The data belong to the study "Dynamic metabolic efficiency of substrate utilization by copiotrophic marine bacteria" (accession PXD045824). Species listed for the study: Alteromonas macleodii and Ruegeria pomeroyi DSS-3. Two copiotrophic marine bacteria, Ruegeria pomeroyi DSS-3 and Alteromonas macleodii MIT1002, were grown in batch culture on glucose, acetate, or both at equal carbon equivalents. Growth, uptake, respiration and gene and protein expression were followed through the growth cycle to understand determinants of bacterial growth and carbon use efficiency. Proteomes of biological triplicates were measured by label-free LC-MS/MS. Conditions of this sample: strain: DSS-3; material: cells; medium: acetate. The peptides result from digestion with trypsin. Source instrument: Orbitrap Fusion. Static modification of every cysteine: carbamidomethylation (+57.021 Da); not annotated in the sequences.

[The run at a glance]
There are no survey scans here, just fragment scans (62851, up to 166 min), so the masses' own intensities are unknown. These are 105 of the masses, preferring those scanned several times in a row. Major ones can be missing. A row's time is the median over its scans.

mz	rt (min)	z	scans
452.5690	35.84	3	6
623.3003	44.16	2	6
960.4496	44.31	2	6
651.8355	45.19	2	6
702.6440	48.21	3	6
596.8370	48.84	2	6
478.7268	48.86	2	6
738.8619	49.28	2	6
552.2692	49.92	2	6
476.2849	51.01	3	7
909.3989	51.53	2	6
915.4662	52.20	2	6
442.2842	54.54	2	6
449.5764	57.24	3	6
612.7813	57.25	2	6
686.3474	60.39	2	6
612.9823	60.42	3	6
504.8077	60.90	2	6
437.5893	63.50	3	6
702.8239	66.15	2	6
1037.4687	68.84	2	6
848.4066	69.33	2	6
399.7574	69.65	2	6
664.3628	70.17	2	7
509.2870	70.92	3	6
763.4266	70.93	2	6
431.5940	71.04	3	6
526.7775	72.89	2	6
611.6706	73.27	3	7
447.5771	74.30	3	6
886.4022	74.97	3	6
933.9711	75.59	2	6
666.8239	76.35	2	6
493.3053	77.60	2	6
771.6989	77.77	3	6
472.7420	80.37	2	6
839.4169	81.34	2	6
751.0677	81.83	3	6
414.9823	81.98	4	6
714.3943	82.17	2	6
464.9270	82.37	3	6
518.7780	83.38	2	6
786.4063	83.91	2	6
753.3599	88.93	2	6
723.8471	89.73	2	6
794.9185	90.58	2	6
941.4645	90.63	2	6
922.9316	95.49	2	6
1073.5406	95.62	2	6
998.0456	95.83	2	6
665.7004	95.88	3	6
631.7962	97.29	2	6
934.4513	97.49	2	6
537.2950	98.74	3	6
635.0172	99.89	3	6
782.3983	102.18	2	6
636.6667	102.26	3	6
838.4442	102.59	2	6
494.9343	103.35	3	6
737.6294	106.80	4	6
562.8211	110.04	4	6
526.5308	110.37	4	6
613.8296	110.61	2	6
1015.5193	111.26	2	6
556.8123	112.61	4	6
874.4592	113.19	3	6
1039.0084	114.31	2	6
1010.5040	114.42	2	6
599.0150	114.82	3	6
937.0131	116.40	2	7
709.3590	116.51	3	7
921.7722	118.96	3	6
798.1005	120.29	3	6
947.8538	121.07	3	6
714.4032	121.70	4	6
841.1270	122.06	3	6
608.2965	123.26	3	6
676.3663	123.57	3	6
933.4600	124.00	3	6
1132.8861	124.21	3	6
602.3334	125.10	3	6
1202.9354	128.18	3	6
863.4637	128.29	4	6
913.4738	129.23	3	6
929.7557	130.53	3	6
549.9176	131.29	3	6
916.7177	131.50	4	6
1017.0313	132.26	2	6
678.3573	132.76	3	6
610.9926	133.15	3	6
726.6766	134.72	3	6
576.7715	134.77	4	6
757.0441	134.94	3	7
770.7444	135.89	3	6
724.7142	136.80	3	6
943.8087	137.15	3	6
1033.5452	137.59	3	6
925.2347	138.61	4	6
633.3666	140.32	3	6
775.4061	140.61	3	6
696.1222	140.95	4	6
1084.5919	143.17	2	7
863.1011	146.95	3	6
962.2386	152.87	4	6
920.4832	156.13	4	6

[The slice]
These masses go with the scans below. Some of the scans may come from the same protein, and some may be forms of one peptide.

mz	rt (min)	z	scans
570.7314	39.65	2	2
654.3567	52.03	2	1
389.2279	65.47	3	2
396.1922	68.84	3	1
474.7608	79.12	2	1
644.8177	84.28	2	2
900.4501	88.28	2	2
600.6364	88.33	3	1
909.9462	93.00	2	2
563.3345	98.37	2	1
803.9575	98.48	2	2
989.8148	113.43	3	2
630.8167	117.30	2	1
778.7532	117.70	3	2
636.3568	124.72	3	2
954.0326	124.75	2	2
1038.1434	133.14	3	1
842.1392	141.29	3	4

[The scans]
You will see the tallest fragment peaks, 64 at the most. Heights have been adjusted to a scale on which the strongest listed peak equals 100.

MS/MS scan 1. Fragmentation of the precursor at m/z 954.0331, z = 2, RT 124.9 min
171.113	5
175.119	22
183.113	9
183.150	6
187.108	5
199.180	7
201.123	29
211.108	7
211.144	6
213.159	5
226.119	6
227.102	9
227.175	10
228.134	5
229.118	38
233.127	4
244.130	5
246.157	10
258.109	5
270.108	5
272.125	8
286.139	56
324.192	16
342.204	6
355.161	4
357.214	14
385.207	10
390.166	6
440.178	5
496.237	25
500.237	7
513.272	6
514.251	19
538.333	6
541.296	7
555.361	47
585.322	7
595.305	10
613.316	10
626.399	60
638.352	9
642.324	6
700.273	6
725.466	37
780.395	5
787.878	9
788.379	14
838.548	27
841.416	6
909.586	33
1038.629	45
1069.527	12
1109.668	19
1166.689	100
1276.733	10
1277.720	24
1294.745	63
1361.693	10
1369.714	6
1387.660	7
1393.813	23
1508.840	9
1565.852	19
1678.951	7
Proposed sequence: EVLGDVQGAEALVAPLVAR (prob. 99%)
Fragment assignments:
* 171.113 = internal LG
* 175.119 = y1
* 183.150 = internal PL-CO
* 201.123 = a2
* 211.108 = b2-H2O
* 211.144 = internal PL
* 213.159 = internal VL
* 228.134 = internal VQ
* 229.118 = b2
* 246.157 = y2
* 258.109 = internal GAE
* 272.125 = internal GDV
* 286.139 = internal LGD
* 324.192 = b3-H2O
* 342.204 = b3
* 385.207 = internal VLGD
* 496.237 = b5-H2O
* 514.251 = b5
* 538.333 = y5-NH3
* 555.361 = y5
* 585.322 = a6
* 595.305 = b6-H2O
* 613.316 = b6
* 626.399 = y6
* 725.466 = y7
* 780.395 = b8-H2O
* 838.548 = y8
* 909.586 = y9
* 1038.629 = y10
* 1109.668 = y11
* 1166.689 = y12
* 1276.733 = y13-H2O
* 1277.720 = y13-NH3
* 1294.745 = y13
* 1393.813 = y14
* 1508.840 = y15
* 1565.852 = y16
* 1678.951 = y17

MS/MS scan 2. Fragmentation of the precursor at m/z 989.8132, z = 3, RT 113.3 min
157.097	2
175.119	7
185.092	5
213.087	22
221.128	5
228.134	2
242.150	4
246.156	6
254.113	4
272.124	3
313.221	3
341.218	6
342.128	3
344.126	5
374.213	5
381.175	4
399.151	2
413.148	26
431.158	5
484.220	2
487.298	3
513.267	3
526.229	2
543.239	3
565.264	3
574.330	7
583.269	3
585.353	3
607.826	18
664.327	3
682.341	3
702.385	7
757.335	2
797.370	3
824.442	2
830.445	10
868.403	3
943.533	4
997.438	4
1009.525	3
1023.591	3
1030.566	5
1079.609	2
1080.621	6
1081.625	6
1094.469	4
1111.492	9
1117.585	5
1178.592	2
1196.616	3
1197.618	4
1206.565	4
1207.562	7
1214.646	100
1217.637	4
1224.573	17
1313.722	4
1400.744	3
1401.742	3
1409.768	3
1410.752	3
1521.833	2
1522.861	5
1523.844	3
Proposed sequence: LAGPEDVDAENLPDMSVPSSLQQSLQAR (prob. 99%)
Fragment assignments:
* 157.097 = internal PS-CO
* 175.119 = y1
* 185.092 = internal PS
* 213.087 = internal PD
* 228.134 = internal NL
* 242.150 = b3
* 246.156 = y2
* 254.113 = internal PSS-H2O
* 272.124 = internal PSS
* 342.128 = internal PED
* 344.126 = internal PDM
* 374.213 = y3
* 399.151 = internal GPED
* 431.158 = internal PDMS
* 487.298 = y4
* 513.267 = internal PSSLQ
* 565.264 = b6-H2O
* 574.330 = y5
* 583.269 = b6
* 607.826 = y11++
* 664.327 = b7-H2O
* 682.341 = b7
* 702.385 = y6
* 797.370 = b8
* 830.445 = y7
* 868.403 = b9
* 943.533 = y8
* 997.438 = b10
* 1030.566 = y9
* 1094.469 = b11-NH3
* 1111.492 = b11
* 1117.585 = y10
* 1196.616 = y11-H2O
* 1197.618 = y11-NH3
* 1206.565 = b12-H2O
* 1207.562 = b12-NH3
* 1214.646 = y11
* 1224.573 = b12
* 1313.722 = y12
* 1400.744 = y13
* 1401.742 = y13 iso1

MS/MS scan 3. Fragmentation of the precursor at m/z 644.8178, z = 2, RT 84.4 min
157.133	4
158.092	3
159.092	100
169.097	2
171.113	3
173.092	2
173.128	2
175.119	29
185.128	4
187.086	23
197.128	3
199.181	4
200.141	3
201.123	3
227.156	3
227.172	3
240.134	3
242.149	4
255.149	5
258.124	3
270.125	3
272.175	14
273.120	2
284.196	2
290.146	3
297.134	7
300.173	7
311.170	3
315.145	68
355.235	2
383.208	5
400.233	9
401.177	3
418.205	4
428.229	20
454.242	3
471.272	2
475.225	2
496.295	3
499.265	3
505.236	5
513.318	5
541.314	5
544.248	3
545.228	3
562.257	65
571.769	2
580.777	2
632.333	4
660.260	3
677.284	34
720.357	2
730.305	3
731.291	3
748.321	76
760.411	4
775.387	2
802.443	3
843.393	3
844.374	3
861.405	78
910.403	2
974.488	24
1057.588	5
Proposed sequence: GAWLLADGSQDR (prob. 99%)
Fragment assignments:
* 157.133 = internal LA-CO
* 158.092 = y1-NH3
* 159.092 = immonium W
* 175.119 = y1
* 185.128 = internal LA
* 258.124 = internal AW
* 273.120 = y2-NH3
* 290.146 = y2
* 297.134 = b3-H2O
* 315.145 = b3
* 400.233 = a4
* 401.177 = y3-NH3
* 418.205 = y3
* 428.229 = b4
* 505.236 = y4
* 513.318 = a5
* 541.314 = b5
* 544.248 = y5-H2O
* 545.228 = y5-NH3
* 562.257 = y5
* 660.260 = y6-NH3
* 677.284 = y6
* 730.305 = y7-H2O
* 731.291 = y7-NH3
* 748.321 = y7
* 843.393 = y8-H2O
* 844.374 = y8-NH3
* 861.405 = y8
* 974.488 = y9

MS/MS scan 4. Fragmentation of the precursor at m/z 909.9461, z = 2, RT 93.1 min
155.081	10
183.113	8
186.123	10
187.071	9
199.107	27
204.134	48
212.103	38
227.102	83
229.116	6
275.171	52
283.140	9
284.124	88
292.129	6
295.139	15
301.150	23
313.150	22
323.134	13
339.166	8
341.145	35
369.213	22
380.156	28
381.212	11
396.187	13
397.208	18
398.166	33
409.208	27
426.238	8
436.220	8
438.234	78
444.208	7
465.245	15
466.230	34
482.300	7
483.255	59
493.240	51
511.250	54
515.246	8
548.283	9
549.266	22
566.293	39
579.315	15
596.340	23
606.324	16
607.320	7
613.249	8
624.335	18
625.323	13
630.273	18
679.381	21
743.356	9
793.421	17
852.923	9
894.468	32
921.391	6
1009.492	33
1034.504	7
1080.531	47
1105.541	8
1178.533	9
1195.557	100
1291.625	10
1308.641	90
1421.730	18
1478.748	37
Proposed sequence: GGPEGLLDADTNLQYAGK (prob. 99%)
Fragment assignments:
* 155.081 = internal GP
* 186.123 = y2-H2O
* 187.071 = internal EG
* 199.107 = internal PE-CO
* 204.134 = y2
* 212.103 = b3
* 227.102 = internal PE
* 229.116 = internal LD
* 275.171 = y3
* 284.124 = internal GPE
* 292.129 = internal QY
* 313.150 = a4
* 323.134 = b4-H2O
* 341.145 = b4
* 380.156 = b5-H2O
* 397.208 = internal PEGL
* 398.166 = b5
* 438.234 = y4
* 444.208 = internal DTNL
* 483.255 = a6
* 493.240 = b6-H2O
* 511.250 = b6
* 549.266 = y5-NH3
* 566.293 = y5
* 596.340 = a7
* 606.324 = b7-H2O
* 624.335 = b7
* 625.323 = internal PEGLLD
* 679.381 = y6
* 793.421 = y7
* 852.923 = y16++
* 894.468 = y8
* 1009.492 = y9
* 1080.531 = y10
* 1178.533 = y11-NH3
* 1195.557 = y11
* 1291.625 = y12-NH3
* 1308.641 = y12
* 1421.730 = y13
* 1478.748 = y14

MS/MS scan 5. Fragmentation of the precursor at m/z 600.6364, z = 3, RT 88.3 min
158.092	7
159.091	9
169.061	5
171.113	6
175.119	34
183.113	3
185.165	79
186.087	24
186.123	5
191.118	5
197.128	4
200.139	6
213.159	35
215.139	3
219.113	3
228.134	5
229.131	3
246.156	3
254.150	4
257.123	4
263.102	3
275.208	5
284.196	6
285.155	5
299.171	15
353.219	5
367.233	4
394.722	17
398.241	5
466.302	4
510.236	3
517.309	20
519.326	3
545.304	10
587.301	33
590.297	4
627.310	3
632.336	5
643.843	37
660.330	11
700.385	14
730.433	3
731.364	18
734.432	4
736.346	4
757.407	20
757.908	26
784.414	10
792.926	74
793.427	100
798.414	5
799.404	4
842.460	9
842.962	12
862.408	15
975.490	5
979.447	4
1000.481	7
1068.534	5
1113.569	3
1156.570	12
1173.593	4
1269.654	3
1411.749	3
Proposed sequence: AAGQAVEPTLMADQLER (prob. 90%)
Fragment assignments:
* 158.092 = y1-NH3
* 175.119 = y1
* 545.304 = y4
* 587.301 = y10++
* 627.310 = b7
* 660.330 = y5
* 731.364 = y6
* 862.408 = y7
* 975.490 = y8
* 1156.570 = y10-NH3
* 1173.593 = y10
Probably co-isolated: LVANLLGVNDRDSALAR (3+, m/z 599.67): b2 213.159, y2 246.156, b3 284.196, b4 398.241, y5 517.309, y6 632.336

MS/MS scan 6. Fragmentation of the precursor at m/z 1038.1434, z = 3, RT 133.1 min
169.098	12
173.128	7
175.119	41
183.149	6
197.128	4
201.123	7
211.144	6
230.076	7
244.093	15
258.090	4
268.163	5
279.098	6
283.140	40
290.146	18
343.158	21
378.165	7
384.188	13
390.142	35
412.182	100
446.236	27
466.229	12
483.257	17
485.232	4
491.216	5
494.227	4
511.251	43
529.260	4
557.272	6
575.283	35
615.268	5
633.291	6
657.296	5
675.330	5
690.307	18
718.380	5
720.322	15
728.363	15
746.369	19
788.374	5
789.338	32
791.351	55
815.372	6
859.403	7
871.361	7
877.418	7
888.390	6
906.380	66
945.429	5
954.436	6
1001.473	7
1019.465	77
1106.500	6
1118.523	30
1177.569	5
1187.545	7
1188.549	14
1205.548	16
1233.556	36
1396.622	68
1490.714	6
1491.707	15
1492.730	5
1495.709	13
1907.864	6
Proposed sequence: unassigned
Seems to contain ions of: ATLEM[Oxidation]ALMGDGVPANEVYDVLDTDEGVDR (3+, m/z 1037.81): y1 175.119, y2 290.146, y4 446.236, y5 575.283, b6 633.291, y6 690.307, y7 791.351, b8 877.418, y8 906.380, y9 1019.465, b12 1205.548, y11 1233.556, y12 1396.622

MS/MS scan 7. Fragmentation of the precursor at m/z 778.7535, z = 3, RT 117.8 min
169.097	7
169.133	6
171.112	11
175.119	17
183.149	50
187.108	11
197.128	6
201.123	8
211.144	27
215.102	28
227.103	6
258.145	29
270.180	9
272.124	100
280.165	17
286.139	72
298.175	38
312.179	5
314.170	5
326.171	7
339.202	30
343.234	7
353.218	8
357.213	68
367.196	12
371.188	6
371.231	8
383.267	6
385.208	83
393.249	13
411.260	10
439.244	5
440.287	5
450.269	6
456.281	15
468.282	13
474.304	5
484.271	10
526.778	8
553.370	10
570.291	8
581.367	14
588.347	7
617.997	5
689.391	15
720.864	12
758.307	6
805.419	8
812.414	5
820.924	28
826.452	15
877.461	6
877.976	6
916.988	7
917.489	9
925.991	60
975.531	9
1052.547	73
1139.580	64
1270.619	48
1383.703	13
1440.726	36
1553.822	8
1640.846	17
Proposed sequence: VDGLVPISLGLMSPEHTNSIVR (prob. 99%)
Fragment assignments:
* 169.133 = internal VP-CO
* 171.112 = internal GL
* 175.119 = y1
* 183.149 = internal PI-CO
* 187.108 = a2
* 197.128 = internal VP
* 201.123 = internal IS
* 211.144 = internal PI
* 215.102 = b2
* 227.103 = internal PE
* 258.145 = internal SLG
* 270.180 = internal GLV
* 272.124 = b3
* 280.165 = internal PIS-H2O
* 286.139 = internal DGL
* 298.175 = internal PIS
* 357.213 = a4
* 367.196 = b4-H2O
* 371.231 = internal ISLG
* 385.208 = b4
* 411.260 = internal PISL
* 456.281 = a5
* 468.282 = internal PISLG
* 474.304 = y4
* 484.271 = b5
* 526.778 = y9++
* 570.291 = y10++
* 581.367 = internal PISLGL
* 588.347 = y5
* 689.391 = y6
* 720.864 = y13++
* 812.414 = y15-NH3++
* 820.924 = y15++
* 826.452 = y7
* 877.461 = y16++
* 916.988 = y17-H2O++
* 917.489 = y17-H2O++ iso1
* 925.991 = y17++
* 975.531 = y18++
* 1052.547 = y9
* 1139.580 = y10
* 1270.619 = y11
* 1383.703 = y12
* 1440.726 = y13
* 1553.822 = y14
* 1640.846 = y15

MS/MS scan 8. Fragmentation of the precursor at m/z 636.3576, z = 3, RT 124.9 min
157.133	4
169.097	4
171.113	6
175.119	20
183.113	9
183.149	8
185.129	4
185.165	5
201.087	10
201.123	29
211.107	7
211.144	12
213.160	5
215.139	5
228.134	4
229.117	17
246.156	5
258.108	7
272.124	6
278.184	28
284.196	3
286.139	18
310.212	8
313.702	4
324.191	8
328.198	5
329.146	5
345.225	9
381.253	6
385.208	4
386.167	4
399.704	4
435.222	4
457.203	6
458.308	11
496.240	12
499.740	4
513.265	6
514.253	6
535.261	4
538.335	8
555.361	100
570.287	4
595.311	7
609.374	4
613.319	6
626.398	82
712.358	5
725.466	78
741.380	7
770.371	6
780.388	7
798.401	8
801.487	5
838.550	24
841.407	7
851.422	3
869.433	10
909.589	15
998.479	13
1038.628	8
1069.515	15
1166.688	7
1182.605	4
Same neutral mass as scan 1, at another charge and at about the same time. Shared peaks include scan 1's y2, y5, y6, y7, y8, y9, y10 and y12.
Proposed sequence: EVLGDVQGAEALVAPLVAR (prob. 99%)
Fragment assignments:
* 157.133 = internal AL-CO
* 169.097 = internal AP
* 171.113 = internal LG
* 175.119 = y1
* 183.149 = internal PL-CO
* 185.129 = internal AL
* 185.165 = internal VL-CO
* 201.087 = internal AE
* 201.123 = a2
* 211.107 = b2-H2O
* 211.144 = internal PL
* 213.160 = internal VL
* 228.134 = internal VQ
* 229.117 = b2
* 246.156 = y2
* 258.108 = internal GAE
* 272.124 = internal GDV
* 278.184 = y5++
* 284.196 = internal ALV
* 286.139 = internal LGD
* 310.212 = internal PLV
* 313.702 = y6++
* 324.191 = b3-H2O
* 328.198 = y3-NH3
* 329.146 = internal GAEA
* 345.225 = y3
* 385.208 = internal VLGD
* 386.167 = internal QGAE
* 458.308 = y4
* 496.240 = b5-H2O
* 514.253 = b5
* 538.335 = y5-NH3
* 555.361 = y5
* 595.311 = b6-H2O
* 609.374 = y6-NH3
* 613.319 = b6
* 626.398 = y6
* 725.466 = y7
* 741.380 = b7
* 780.388 = b8-H2O
* 798.401 = b8
* 838.550 = y8
* 851.422 = b9-H2O
* 869.433 = b9
* 909.589 = y9
* 998.479 = b10
* 1038.628 = y10
* 1069.515 = b11
* 1166.688 = y12
* 1182.605 = b12

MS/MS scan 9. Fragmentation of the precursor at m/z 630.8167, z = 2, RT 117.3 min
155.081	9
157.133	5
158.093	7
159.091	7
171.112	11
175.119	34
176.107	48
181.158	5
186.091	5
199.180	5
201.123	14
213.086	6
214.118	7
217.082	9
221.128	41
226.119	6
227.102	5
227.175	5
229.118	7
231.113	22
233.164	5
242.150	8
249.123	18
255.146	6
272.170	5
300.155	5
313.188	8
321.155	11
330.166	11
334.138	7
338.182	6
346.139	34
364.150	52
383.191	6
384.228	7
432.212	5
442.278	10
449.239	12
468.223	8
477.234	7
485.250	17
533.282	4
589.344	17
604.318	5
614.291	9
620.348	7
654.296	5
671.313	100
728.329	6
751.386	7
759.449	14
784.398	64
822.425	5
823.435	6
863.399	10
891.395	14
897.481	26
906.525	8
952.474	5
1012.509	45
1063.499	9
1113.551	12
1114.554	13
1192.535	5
Proposed sequence: FTDLLGEFYR (prob. 99%)
Fragment assignments:
* 158.093 = y1-NH3
* 171.112 = internal LG
* 175.119 = y1
* 199.180 = internal LL-CO
* 201.123 = internal DL-CO
* 217.082 = internal TD
* 221.128 = a2
* 227.175 = internal LL
* 229.118 = internal DL
* 231.113 = b2-H2O
* 249.123 = b2
* 300.155 = internal LGE
* 321.155 = y2-NH3
* 330.166 = internal TDL
* 334.138 = internal GEF
* 338.182 = y2
* 346.139 = b3-H2O
* 364.150 = b3
* 449.239 = y7++
* 468.223 = y3-NH3
* 477.234 = b4
* 485.250 = y3
* 614.291 = y4
* 671.313 = y5
* 784.398 = y6
* 897.481 = y7
* 1012.509 = y8
* 1113.551 = y9
* 1114.554 = y9 iso1

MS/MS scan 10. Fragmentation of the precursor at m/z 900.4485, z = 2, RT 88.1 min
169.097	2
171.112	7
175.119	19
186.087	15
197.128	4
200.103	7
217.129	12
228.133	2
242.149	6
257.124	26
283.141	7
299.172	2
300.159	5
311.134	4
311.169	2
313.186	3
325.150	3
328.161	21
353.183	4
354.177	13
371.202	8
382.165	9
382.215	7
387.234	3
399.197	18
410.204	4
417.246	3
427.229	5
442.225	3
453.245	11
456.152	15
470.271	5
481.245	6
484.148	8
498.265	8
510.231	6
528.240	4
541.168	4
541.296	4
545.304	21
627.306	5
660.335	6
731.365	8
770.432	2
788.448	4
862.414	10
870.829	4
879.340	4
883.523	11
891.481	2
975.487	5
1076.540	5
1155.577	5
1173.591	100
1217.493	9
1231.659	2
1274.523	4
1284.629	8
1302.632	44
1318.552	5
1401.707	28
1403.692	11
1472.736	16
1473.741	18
The same neutral mass as scan 5, in a different charge state and at about the same time. The peaks in common include that scan's b7, y1, y4, y5, y6, y7, y8 and y10.
Proposed sequence: AAGQAVEPTLMADQLER (prob. 99%)
Fragment assignments:
* 171.112 = internal AV
* 175.119 = y1
* 186.087 = internal GQ
* 200.103 = b3
* 242.149 = internal QL
* 257.124 = internal AGQ
* 299.172 = internal QAV
* 311.134 = b4-NH3
* 328.161 = b4
* 371.202 = a5
* 399.197 = b5
* 417.246 = y3
* 470.271 = a6
* 481.245 = b6-NH3
* 498.265 = b6
* 545.304 = y4
* 627.306 = b7
* 660.335 = y5
* 731.365 = y6
* 862.414 = y7
* 975.487 = y8
* 1076.540 = y9
* 1155.577 = y10-H2O
* 1173.591 = y10
* 1284.629 = y11-H2O
* 1302.632 = y11
* 1401.707 = y12
* 1472.736 = y13
* 1473.741 = y13 iso1

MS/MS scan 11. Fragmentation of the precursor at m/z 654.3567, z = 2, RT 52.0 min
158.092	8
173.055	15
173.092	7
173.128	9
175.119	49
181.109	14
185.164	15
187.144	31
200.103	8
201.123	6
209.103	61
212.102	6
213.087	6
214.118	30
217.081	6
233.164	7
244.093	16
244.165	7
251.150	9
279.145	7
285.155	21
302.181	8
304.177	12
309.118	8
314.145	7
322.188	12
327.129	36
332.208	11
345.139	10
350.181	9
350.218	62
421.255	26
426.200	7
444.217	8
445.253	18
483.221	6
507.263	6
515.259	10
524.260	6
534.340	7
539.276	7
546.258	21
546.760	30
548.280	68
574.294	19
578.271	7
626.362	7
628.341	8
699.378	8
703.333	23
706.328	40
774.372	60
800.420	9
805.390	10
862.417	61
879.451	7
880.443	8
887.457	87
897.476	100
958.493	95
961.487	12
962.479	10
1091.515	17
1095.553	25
Proposed sequence: VIHALAEEAAQR (prob. 99%)
Fragment assignments:
* 158.092 = y1-NH3
* 175.119 = y1
* 181.109 = internal HA-CO
* 185.164 = a2
* 200.103 = internal AQ
* 209.103 = internal HA
* 251.150 = internal IH
* 322.188 = internal IHA
* 332.208 = b3-H2O
* 350.218 = b3
* 421.255 = b4
* 445.253 = y4
* 534.340 = b5
* 539.276 = y10-H2O++
* 548.280 = y10++
* 574.294 = y5
* 703.333 = y6
* 774.372 = y7
* 887.457 = y8
* 958.493 = y9
* 1095.553 = y10
Probably co-isolated: DGATVGVGAGQMSR (2+, m/z 653.31): b2 173.055, b3 244.093, b4 345.139, y5 578.271, y7 706.328, y9 862.417, y10 961.487

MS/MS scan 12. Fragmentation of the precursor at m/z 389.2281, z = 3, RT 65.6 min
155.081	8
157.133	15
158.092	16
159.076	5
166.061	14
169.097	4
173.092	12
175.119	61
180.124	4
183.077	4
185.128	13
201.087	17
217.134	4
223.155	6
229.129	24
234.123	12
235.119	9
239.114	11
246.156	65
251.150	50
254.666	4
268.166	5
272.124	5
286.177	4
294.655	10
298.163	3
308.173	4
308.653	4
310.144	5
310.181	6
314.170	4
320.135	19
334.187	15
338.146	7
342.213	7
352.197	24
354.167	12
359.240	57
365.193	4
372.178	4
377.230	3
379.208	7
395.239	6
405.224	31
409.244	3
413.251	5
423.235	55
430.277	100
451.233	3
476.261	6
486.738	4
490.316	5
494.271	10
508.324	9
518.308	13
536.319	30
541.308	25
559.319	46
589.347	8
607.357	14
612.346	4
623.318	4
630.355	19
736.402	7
Proposed sequence: IHTAIAEALAR (prob. 99%)
Fragment assignments:
* 155.081 = internal TA-H2O
* 157.133 = internal AI-CO
* 158.092 = y1-NH3
* 173.092 = internal TA
* 175.119 = y1
* 180.124 = y3++
* 183.077 = internal AE-H2O
* 185.128 = internal AI
* 201.087 = internal AE
* 223.155 = a2
* 229.129 = y2-NH3
* 239.114 = internal HT
* 246.156 = y2
* 251.150 = b2
* 268.166 = internal TAI-H2O
* 272.124 = internal AEA
* 286.177 = internal TAI
* 314.170 = internal IAE
* 334.187 = b3-H2O
* 342.213 = y3-NH3
* 352.197 = b3
* 359.240 = y3
* 395.239 = a4
* 405.224 = b4-H2O
* 413.251 = y4-NH3
* 423.235 = b4
* 430.277 = y4
* 508.324 = a5
* 518.308 = b5-H2O
* 536.319 = b5
* 541.308 = y5-H2O
* 559.319 = y5
* 589.347 = b6-H2O
* 607.357 = b6
* 612.346 = y6-H2O
* 630.355 = y6
* 736.402 = b7

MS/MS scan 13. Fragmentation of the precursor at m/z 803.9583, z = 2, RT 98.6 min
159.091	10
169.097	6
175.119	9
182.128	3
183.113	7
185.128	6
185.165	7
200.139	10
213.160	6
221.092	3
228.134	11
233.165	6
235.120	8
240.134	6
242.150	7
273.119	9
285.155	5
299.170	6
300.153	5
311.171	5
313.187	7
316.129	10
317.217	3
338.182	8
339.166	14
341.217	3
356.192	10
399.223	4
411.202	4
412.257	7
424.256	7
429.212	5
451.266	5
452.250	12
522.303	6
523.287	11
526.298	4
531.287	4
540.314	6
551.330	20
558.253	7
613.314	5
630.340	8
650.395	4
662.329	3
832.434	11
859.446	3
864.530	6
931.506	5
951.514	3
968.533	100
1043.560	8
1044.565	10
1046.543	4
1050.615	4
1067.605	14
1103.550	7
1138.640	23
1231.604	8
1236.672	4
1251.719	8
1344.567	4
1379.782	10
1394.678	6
Proposed sequence: QVGAIAVPGALPMQVR (prob. 99%)
Fragment assignments:
* 175.119 = y1
* 185.128 = internal AI
* 200.139 = a2
* 228.134 = b2
* 242.150 = internal GAI
* 285.155 = b3
* 313.187 = internal GAIA
* 338.182 = b4-H2O
* 339.166 = b4-NH3
* 341.217 = internal VGAI
* 356.192 = b4
* 451.266 = b5-H2O
* 452.250 = b5-NH3
* 522.303 = b6-H2O
* 523.287 = b6-NH3
* 540.314 = b6
* 613.314 = y5-NH3
* 630.340 = y5
* 951.514 = y9-NH3
* 968.533 = y9
* 1067.605 = y10
* 1138.640 = y11
* 1251.719 = y12
* 1379.782 = y14
Probably co-isolated: LVYGAGDVGLMGEVAR (2+, m/z 803.91): b2 213.160, y5 531.287, y6 662.329, y8 832.434, y9 931.506, y11 1103.550, y13 1231.604, y14 1394.678

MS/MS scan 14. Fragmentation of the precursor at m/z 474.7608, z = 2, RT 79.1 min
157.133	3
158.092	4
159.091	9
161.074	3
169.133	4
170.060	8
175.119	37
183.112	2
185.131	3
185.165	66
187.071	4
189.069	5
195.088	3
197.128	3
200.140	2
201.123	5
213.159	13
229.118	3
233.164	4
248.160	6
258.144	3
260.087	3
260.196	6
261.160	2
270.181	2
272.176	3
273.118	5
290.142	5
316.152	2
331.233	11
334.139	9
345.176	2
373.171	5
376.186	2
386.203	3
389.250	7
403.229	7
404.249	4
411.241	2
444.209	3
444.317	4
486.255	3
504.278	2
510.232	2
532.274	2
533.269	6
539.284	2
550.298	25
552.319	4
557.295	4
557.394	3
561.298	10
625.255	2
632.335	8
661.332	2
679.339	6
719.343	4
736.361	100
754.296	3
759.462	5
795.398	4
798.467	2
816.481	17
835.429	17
Proposed sequence: LVGEFLDR (prob. 99%)
Fragment assignments:
* 158.092 = y1-NH3
* 175.119 = y1
* 185.165 = a2
* 187.071 = internal GE
* 201.123 = internal LD-CO
* 213.159 = b2
* 229.118 = internal LD
* 233.164 = internal FL-CO
* 261.160 = internal FL
* 270.181 = b3
* 273.118 = y2-NH3
* 290.142 = y2
* 334.139 = internal GEF
* 376.186 = internal FLD
* 386.203 = y3-NH3
* 403.229 = y3
* 533.269 = y4-NH3
* 550.298 = y4
* 661.332 = y5-H2O
* 679.339 = y5
* 736.361 = y6
* 835.429 = y7
Probably co-isolated: HGLSDDEIFGVTK (3+, m/z 473.24): b2 195.088, y2 248.160, y4 404.249, b5 510.232, b6 625.255, b7 754.296

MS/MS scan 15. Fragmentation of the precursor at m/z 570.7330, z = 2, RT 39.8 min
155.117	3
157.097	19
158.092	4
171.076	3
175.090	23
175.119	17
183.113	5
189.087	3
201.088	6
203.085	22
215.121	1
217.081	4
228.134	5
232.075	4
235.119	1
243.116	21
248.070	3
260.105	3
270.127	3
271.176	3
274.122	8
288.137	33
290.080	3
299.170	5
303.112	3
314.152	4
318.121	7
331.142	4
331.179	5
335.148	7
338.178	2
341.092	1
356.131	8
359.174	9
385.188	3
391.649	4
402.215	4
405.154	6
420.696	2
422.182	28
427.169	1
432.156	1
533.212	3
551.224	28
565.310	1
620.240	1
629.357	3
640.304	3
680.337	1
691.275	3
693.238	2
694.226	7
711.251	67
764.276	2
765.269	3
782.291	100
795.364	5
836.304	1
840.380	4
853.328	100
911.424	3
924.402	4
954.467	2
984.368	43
Proposed sequence: GVMAACESCR (prob. 99%)
Fragment assignments:
* 157.097 = b2
* 158.092 = y1-NH3
* 175.090 = internal MA-CO
* 175.119 = y1
* 203.085 = internal MA
* 232.075 = internal AC
* 248.070 = internal SC
* 270.127 = b3-H2O
* 274.122 = internal MAA
* 288.137 = b3
* 290.080 = internal CE
* 303.112 = internal AAC
* 318.121 = y2-NH3
* 331.179 = a4
* 335.148 = y2
* 356.131 = y5++
* 359.174 = b4
* 391.649 = y6++
* 405.154 = y3-NH3
* 422.182 = y3
* 427.169 = y7++
* 432.156 = internal AACE
* 533.212 = y4-H2O
* 551.224 = y4
* 693.238 = y5-H2O
* 694.226 = y5-NH3
* 711.251 = y5
* 764.276 = y6-H2O
* 765.269 = y6-NH3
* 782.291 = y6
* 836.304 = y7-NH3
* 853.328 = y7
* 984.368 = y8
Probably co-isolated: TDEDDQVYR (2+, m/z 570.74): b2 217.081, y4 565.310, y5 680.337, y6 795.364, y7 924.402

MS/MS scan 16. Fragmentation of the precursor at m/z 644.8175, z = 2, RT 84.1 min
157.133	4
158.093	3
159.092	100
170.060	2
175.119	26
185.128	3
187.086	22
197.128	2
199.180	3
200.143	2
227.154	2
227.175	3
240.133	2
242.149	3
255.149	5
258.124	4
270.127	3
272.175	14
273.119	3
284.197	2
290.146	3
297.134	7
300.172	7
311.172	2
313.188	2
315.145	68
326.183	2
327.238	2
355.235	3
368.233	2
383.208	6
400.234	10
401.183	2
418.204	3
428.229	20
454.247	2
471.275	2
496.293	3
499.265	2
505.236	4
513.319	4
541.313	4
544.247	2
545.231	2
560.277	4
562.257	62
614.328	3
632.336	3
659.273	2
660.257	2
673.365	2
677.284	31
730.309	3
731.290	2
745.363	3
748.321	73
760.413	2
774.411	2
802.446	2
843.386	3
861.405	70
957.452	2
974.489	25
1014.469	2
Same precursor as scan 3 and at about the same time. Shared peaks include scan 3's y2, y3, y4, y5, y6, y7, y8 and y9.
Proposed sequence: GAWLLADGSQDR (prob. 99%)
Fragment assignments:
* 157.133 = internal LA-CO
* 158.093 = y1-NH3
* 159.092 = immonium W
* 175.119 = y1
* 185.128 = internal LA
* 199.180 = internal LL-CO
* 227.175 = internal LL
* 258.124 = internal AW
* 272.175 = internal WL-CO
* 273.119 = y2-NH3
* 290.146 = y2
* 297.134 = b3-H2O
* 300.172 = internal WL
* 315.145 = b3
* 400.234 = a4
* 418.204 = y3
* 428.229 = b4
* 505.236 = y4
* 513.319 = a5
* 541.313 = b5
* 544.247 = y5-H2O
* 545.231 = y5-NH3
* 562.257 = y5
* 659.273 = y6-H2O
* 660.257 = y6-NH3
* 677.284 = y6
* 730.309 = y7-H2O
* 731.290 = y7-NH3
* 748.321 = y7
* 861.405 = y8
* 974.489 = y9

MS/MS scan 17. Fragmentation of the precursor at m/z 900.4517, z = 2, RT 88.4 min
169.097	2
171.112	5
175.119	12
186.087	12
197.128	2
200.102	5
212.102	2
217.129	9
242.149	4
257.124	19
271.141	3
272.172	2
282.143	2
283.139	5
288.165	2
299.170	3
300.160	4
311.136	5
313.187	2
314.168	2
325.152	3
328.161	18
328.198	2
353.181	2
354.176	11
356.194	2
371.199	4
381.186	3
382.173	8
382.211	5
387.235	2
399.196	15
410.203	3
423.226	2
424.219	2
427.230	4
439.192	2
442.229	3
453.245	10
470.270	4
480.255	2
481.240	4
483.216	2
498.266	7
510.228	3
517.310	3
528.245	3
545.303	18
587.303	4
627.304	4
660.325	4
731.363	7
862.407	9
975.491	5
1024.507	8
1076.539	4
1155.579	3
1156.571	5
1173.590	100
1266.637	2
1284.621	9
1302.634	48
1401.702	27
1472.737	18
The same neutral mass as scan 5, in a different charge state and at about the same time. Recurring here: that scan's y1, y4, y5, y6, y7, y8, y10 and y10++.
Proposed sequence: AAGQAVEPTLMADQLER (prob. 99%)
Fragment assignments:
* 171.112 = internal AV
* 175.119 = y1
* 186.087 = internal GQ
* 200.102 = b3
* 242.149 = internal QL
* 257.124 = internal AGQ
* 299.170 = internal QAV
* 311.136 = b4-NH3
* 328.161 = b4
* 356.194 = internal GQAV
* 381.186 = b5-H2O
* 382.173 = b5-NH3
* 399.196 = b5
* 470.270 = a6
* 480.255 = b6-H2O
* 481.240 = b6-NH3
* 498.266 = b6
* 545.303 = y4
* 587.303 = y10++
* 627.304 = b7
* 660.325 = y5
* 731.363 = y6
* 862.407 = y7
* 975.491 = y8
* 1076.539 = y9
* 1155.579 = y10-H2O
* 1156.571 = y10-NH3
* 1173.590 = y10
* 1284.621 = y11-H2O
* 1302.634 = y11
* 1401.702 = y12
* 1472.737 = y13

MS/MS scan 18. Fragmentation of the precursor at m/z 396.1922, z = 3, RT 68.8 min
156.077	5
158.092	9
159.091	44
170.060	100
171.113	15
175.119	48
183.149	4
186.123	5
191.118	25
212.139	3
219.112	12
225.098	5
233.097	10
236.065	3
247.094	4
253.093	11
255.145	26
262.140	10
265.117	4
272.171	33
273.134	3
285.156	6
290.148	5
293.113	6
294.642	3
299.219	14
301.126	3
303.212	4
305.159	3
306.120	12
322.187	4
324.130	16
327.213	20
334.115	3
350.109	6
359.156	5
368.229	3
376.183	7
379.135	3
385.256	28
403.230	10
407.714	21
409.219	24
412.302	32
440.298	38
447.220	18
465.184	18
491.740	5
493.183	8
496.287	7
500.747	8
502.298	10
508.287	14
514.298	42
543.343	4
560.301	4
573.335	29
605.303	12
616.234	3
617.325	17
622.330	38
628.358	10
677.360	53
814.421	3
Proposed sequence: WADHYELPR (prob. 99%)
Fragment assignments:
* 158.092 = y1-NH3
* 159.091 = immonium W
* 175.119 = y1
* 255.145 = y2-NH3
* 272.171 = y2
* 324.130 = internal ADH
* 368.229 = y3-NH3
* 385.256 = y3
* 407.714 = y6++
* 491.740 = y8-H2O++
* 496.287 = y4-H2O
* 500.747 = y8++
* 514.298 = y4
* 677.360 = y5
* 814.421 = y6
Probably co-isolated: RGLIMGLANDK (3+, m/z 396.56): y2 262.140, b3 327.213, y3 376.183, b4 440.298, y4 447.220, y5 560.301, y6 617.325, b6 628.358

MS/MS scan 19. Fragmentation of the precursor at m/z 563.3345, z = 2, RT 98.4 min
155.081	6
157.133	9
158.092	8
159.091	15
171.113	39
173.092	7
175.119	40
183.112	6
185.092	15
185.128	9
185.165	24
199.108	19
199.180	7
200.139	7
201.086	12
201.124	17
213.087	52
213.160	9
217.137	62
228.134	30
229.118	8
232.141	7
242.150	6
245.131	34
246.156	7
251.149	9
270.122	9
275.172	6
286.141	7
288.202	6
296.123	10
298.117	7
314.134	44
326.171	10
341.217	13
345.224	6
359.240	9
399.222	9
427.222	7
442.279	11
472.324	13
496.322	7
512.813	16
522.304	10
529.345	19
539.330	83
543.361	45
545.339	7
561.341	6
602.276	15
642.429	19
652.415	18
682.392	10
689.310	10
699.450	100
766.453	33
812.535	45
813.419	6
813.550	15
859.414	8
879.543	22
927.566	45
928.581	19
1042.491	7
Proposed sequence: TPDLGVALLAR (prob. 99%)
Fragment assignments:
* 158.092 = y1-NH3
* 171.113 = a2
* 175.119 = y1
* 199.108 = b2
* 228.134 = internal GVA
* 246.156 = y2
* 286.141 = a3
* 296.123 = b3-H2O
* 314.134 = b3
* 326.171 = internal PDL
* 341.217 = internal LGVA
* 359.240 = y3
* 399.222 = a4
* 427.222 = b4
* 472.324 = y4
* 512.813 = y10++
* 543.361 = y5
* 642.429 = y6
* 699.450 = y7
* 812.535 = y8
* 927.566 = y9

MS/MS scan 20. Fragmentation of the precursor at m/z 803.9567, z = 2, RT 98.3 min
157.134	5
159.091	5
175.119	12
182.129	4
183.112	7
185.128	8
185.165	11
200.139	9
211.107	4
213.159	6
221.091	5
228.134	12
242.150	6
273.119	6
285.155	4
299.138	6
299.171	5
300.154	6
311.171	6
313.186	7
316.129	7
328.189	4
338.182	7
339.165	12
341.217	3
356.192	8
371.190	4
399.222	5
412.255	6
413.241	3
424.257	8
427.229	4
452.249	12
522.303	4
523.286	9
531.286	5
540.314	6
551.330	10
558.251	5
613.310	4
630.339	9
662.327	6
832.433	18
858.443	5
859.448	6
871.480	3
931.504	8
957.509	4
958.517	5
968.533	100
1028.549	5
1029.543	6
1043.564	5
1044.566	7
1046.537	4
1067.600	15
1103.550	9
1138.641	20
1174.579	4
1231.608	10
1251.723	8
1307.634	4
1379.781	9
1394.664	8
The same precursor as scan 13 and at about the same time. The peaks in common include that scan's b6, y1, y5, y9, y10, y11, y12 and y14.
Proposed sequence: QVGAIAVPGALPMQVR (prob. 99%)
Fragment assignments:
* 157.134 = internal AI-CO
* 175.119 = y1
* 185.128 = internal AI
* 200.139 = a2
* 211.107 = b2-NH3
* 228.134 = b2
* 242.150 = internal GAI
* 285.155 = b3
* 313.186 = internal GAIA
* 338.182 = b4-H2O
* 339.165 = b4-NH3
* 341.217 = internal VGAI
* 356.192 = b4
* 452.249 = b5-NH3
* 522.303 = b6-H2O
* 523.286 = b6-NH3
* 540.314 = b6
* 613.310 = y5-NH3
* 630.339 = y5
* 871.480 = y8
* 968.533 = y9
* 1067.600 = y10
* 1138.641 = y11
* 1251.723 = y12
* 1379.781 = y14
Probably co-isolated: LVYGAGDVGLMGEVAR (2+, m/z 803.91): b2 213.159, y5 531.286, y6 662.327, y8 832.433, y9 931.504, y11 1103.550, y12 1174.579, y13 1231.608, y14 1394.664

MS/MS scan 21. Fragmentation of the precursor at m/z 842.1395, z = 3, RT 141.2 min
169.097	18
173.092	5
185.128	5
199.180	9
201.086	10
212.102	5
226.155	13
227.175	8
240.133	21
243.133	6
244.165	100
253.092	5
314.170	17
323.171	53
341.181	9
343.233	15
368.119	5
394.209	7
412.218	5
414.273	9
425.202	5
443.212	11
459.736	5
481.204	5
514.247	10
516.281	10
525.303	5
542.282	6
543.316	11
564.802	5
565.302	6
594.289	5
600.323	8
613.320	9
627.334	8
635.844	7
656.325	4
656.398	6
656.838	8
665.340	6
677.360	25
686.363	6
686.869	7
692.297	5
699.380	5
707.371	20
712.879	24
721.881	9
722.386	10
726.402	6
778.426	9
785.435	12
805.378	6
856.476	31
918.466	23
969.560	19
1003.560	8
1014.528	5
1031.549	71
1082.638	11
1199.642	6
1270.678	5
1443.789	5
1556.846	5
Proposed sequence: LLLDHDPNLPAATALLAELEAVPK (prob. 99%)
Fragment assignments:
* 169.097 = internal PA
* 173.092 = internal AT
* 185.128 = internal AL
* 199.180 = a2
* 201.086 = internal AE
* 212.102 = internal PN
* 226.155 = y2-H2O
* 227.175 = b2
* 240.133 = internal PAA
* 243.133 = internal EL
* 244.165 = y2
* 253.092 = internal DH
* 314.170 = internal LAE
* 341.181 = internal PAAT
* 343.233 = y3
* 368.119 = internal DHD
* 412.218 = internal PAATA
* 414.273 = y4
* 443.212 = internal AELE
* 459.736 = b8++
* 481.204 = internal LDHD
* 516.281 = b9++
* 525.303 = y5-H2O
* 543.316 = y5
* 564.802 = b10++
* 565.302 = b10++ iso1
* 600.323 = b11++
* 627.334 = b12-NH3++
* 635.844 = b12++
* 656.398 = y6
* 677.360 = b13-H2O++
* 686.363 = b13++
* 686.869 = b13++ iso1
* 707.371 = b6
* 712.879 = b14-H2O++
* 721.881 = b14++
* 722.386 = b14++ iso1
* 778.426 = b15++
* 785.435 = y7
* 856.476 = y8
* 918.466 = b8
* 969.560 = y9
* 1003.560 = a9
* 1014.528 = b9-NH3
* 1031.549 = b9
* 1082.638 = y10
* 1199.642 = b11
* 1270.678 = b12

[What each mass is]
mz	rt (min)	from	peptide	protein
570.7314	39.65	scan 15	GVMAACESCR	Adenylate/guanylate cyclase (Q5LL22)
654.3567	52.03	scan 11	VIHALAEEAAQR	Adenylate/guanylate cyclase (Q5LL22)
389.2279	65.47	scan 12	IHTAIAEALAR	Adenylate/guanylate cyclase (Q5LL22)
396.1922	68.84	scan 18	WADHYELPR	Transglycosylase SLT domain protein (Q5LR47)
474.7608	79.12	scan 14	LVGEFLDR	Adenylate/guanylate cyclase (Q5LL22)
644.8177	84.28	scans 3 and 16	GAWLLADGSQDR	Transglycosylase SLT domain protein (Q5LR47)
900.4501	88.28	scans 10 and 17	AAGQAVEPTLMADQLER	Adenylate/guanylate cyclase (Q5LL22)
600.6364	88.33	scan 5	AAGQAVEPTLMADQLER	Adenylate/guanylate cyclase (Q5LL22)
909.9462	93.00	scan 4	GGPEGLLDADTNLQYAGK	Transglycosylase SLT domain protein (Q5LR47)
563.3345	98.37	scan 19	TPDLGVALLAR	Adenylate/guanylate cyclase (Q5LL22)
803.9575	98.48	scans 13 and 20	QVGAIAVPGALPMQVR	Adenylate/guanylate cyclase (Q5LL22)
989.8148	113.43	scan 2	LAGPEDVDAENLPDMSVPSSLQQSLQAR	Adenylate/guanylate cyclase (Q5LL22)
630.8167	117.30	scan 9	FTDLLGEFYR	Adenylate/guanylate cyclase (Q5LL22)
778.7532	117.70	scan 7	VDGLVPISLGLMSPEHTNSIVR	Adenylate/guanylate cyclase (Q5LL22)
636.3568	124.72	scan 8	EVLGDVQGAEALVAPLVAR	Adenylate/guanylate cyclase (Q5LL22)
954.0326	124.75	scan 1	EVLGDVQGAEALVAPLVAR	Adenylate/guanylate cyclase (Q5LL22)
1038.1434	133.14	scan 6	no label	-
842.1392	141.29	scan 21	LLLDHDPNLPAATALLAELEAVPK	Adenylate/guanylate cyclase (Q5LL22)

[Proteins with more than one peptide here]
- Scans 1, 2, 5, 7, 8, 9, 10, 11, 12, 13, 14, 15, 17, 19, 20 and 21: 12 peptides of Adenylate/guanylate cyclase (SPOA0207, Q5LL22). These scans cover residues 108-117, 155-180, 265-275, 319-326, 353-376, 452-492, 511-538, 624-634, 637-653 and 962-973 of its 1008 residues.
- Scans 3, 4, 16 and 18: 3 peptides of Transglycosylase SLT domain protein (SPO2284, Q5LR47). These scans cover residues 49-57, 97-114 and 118-129 of its 157 residues.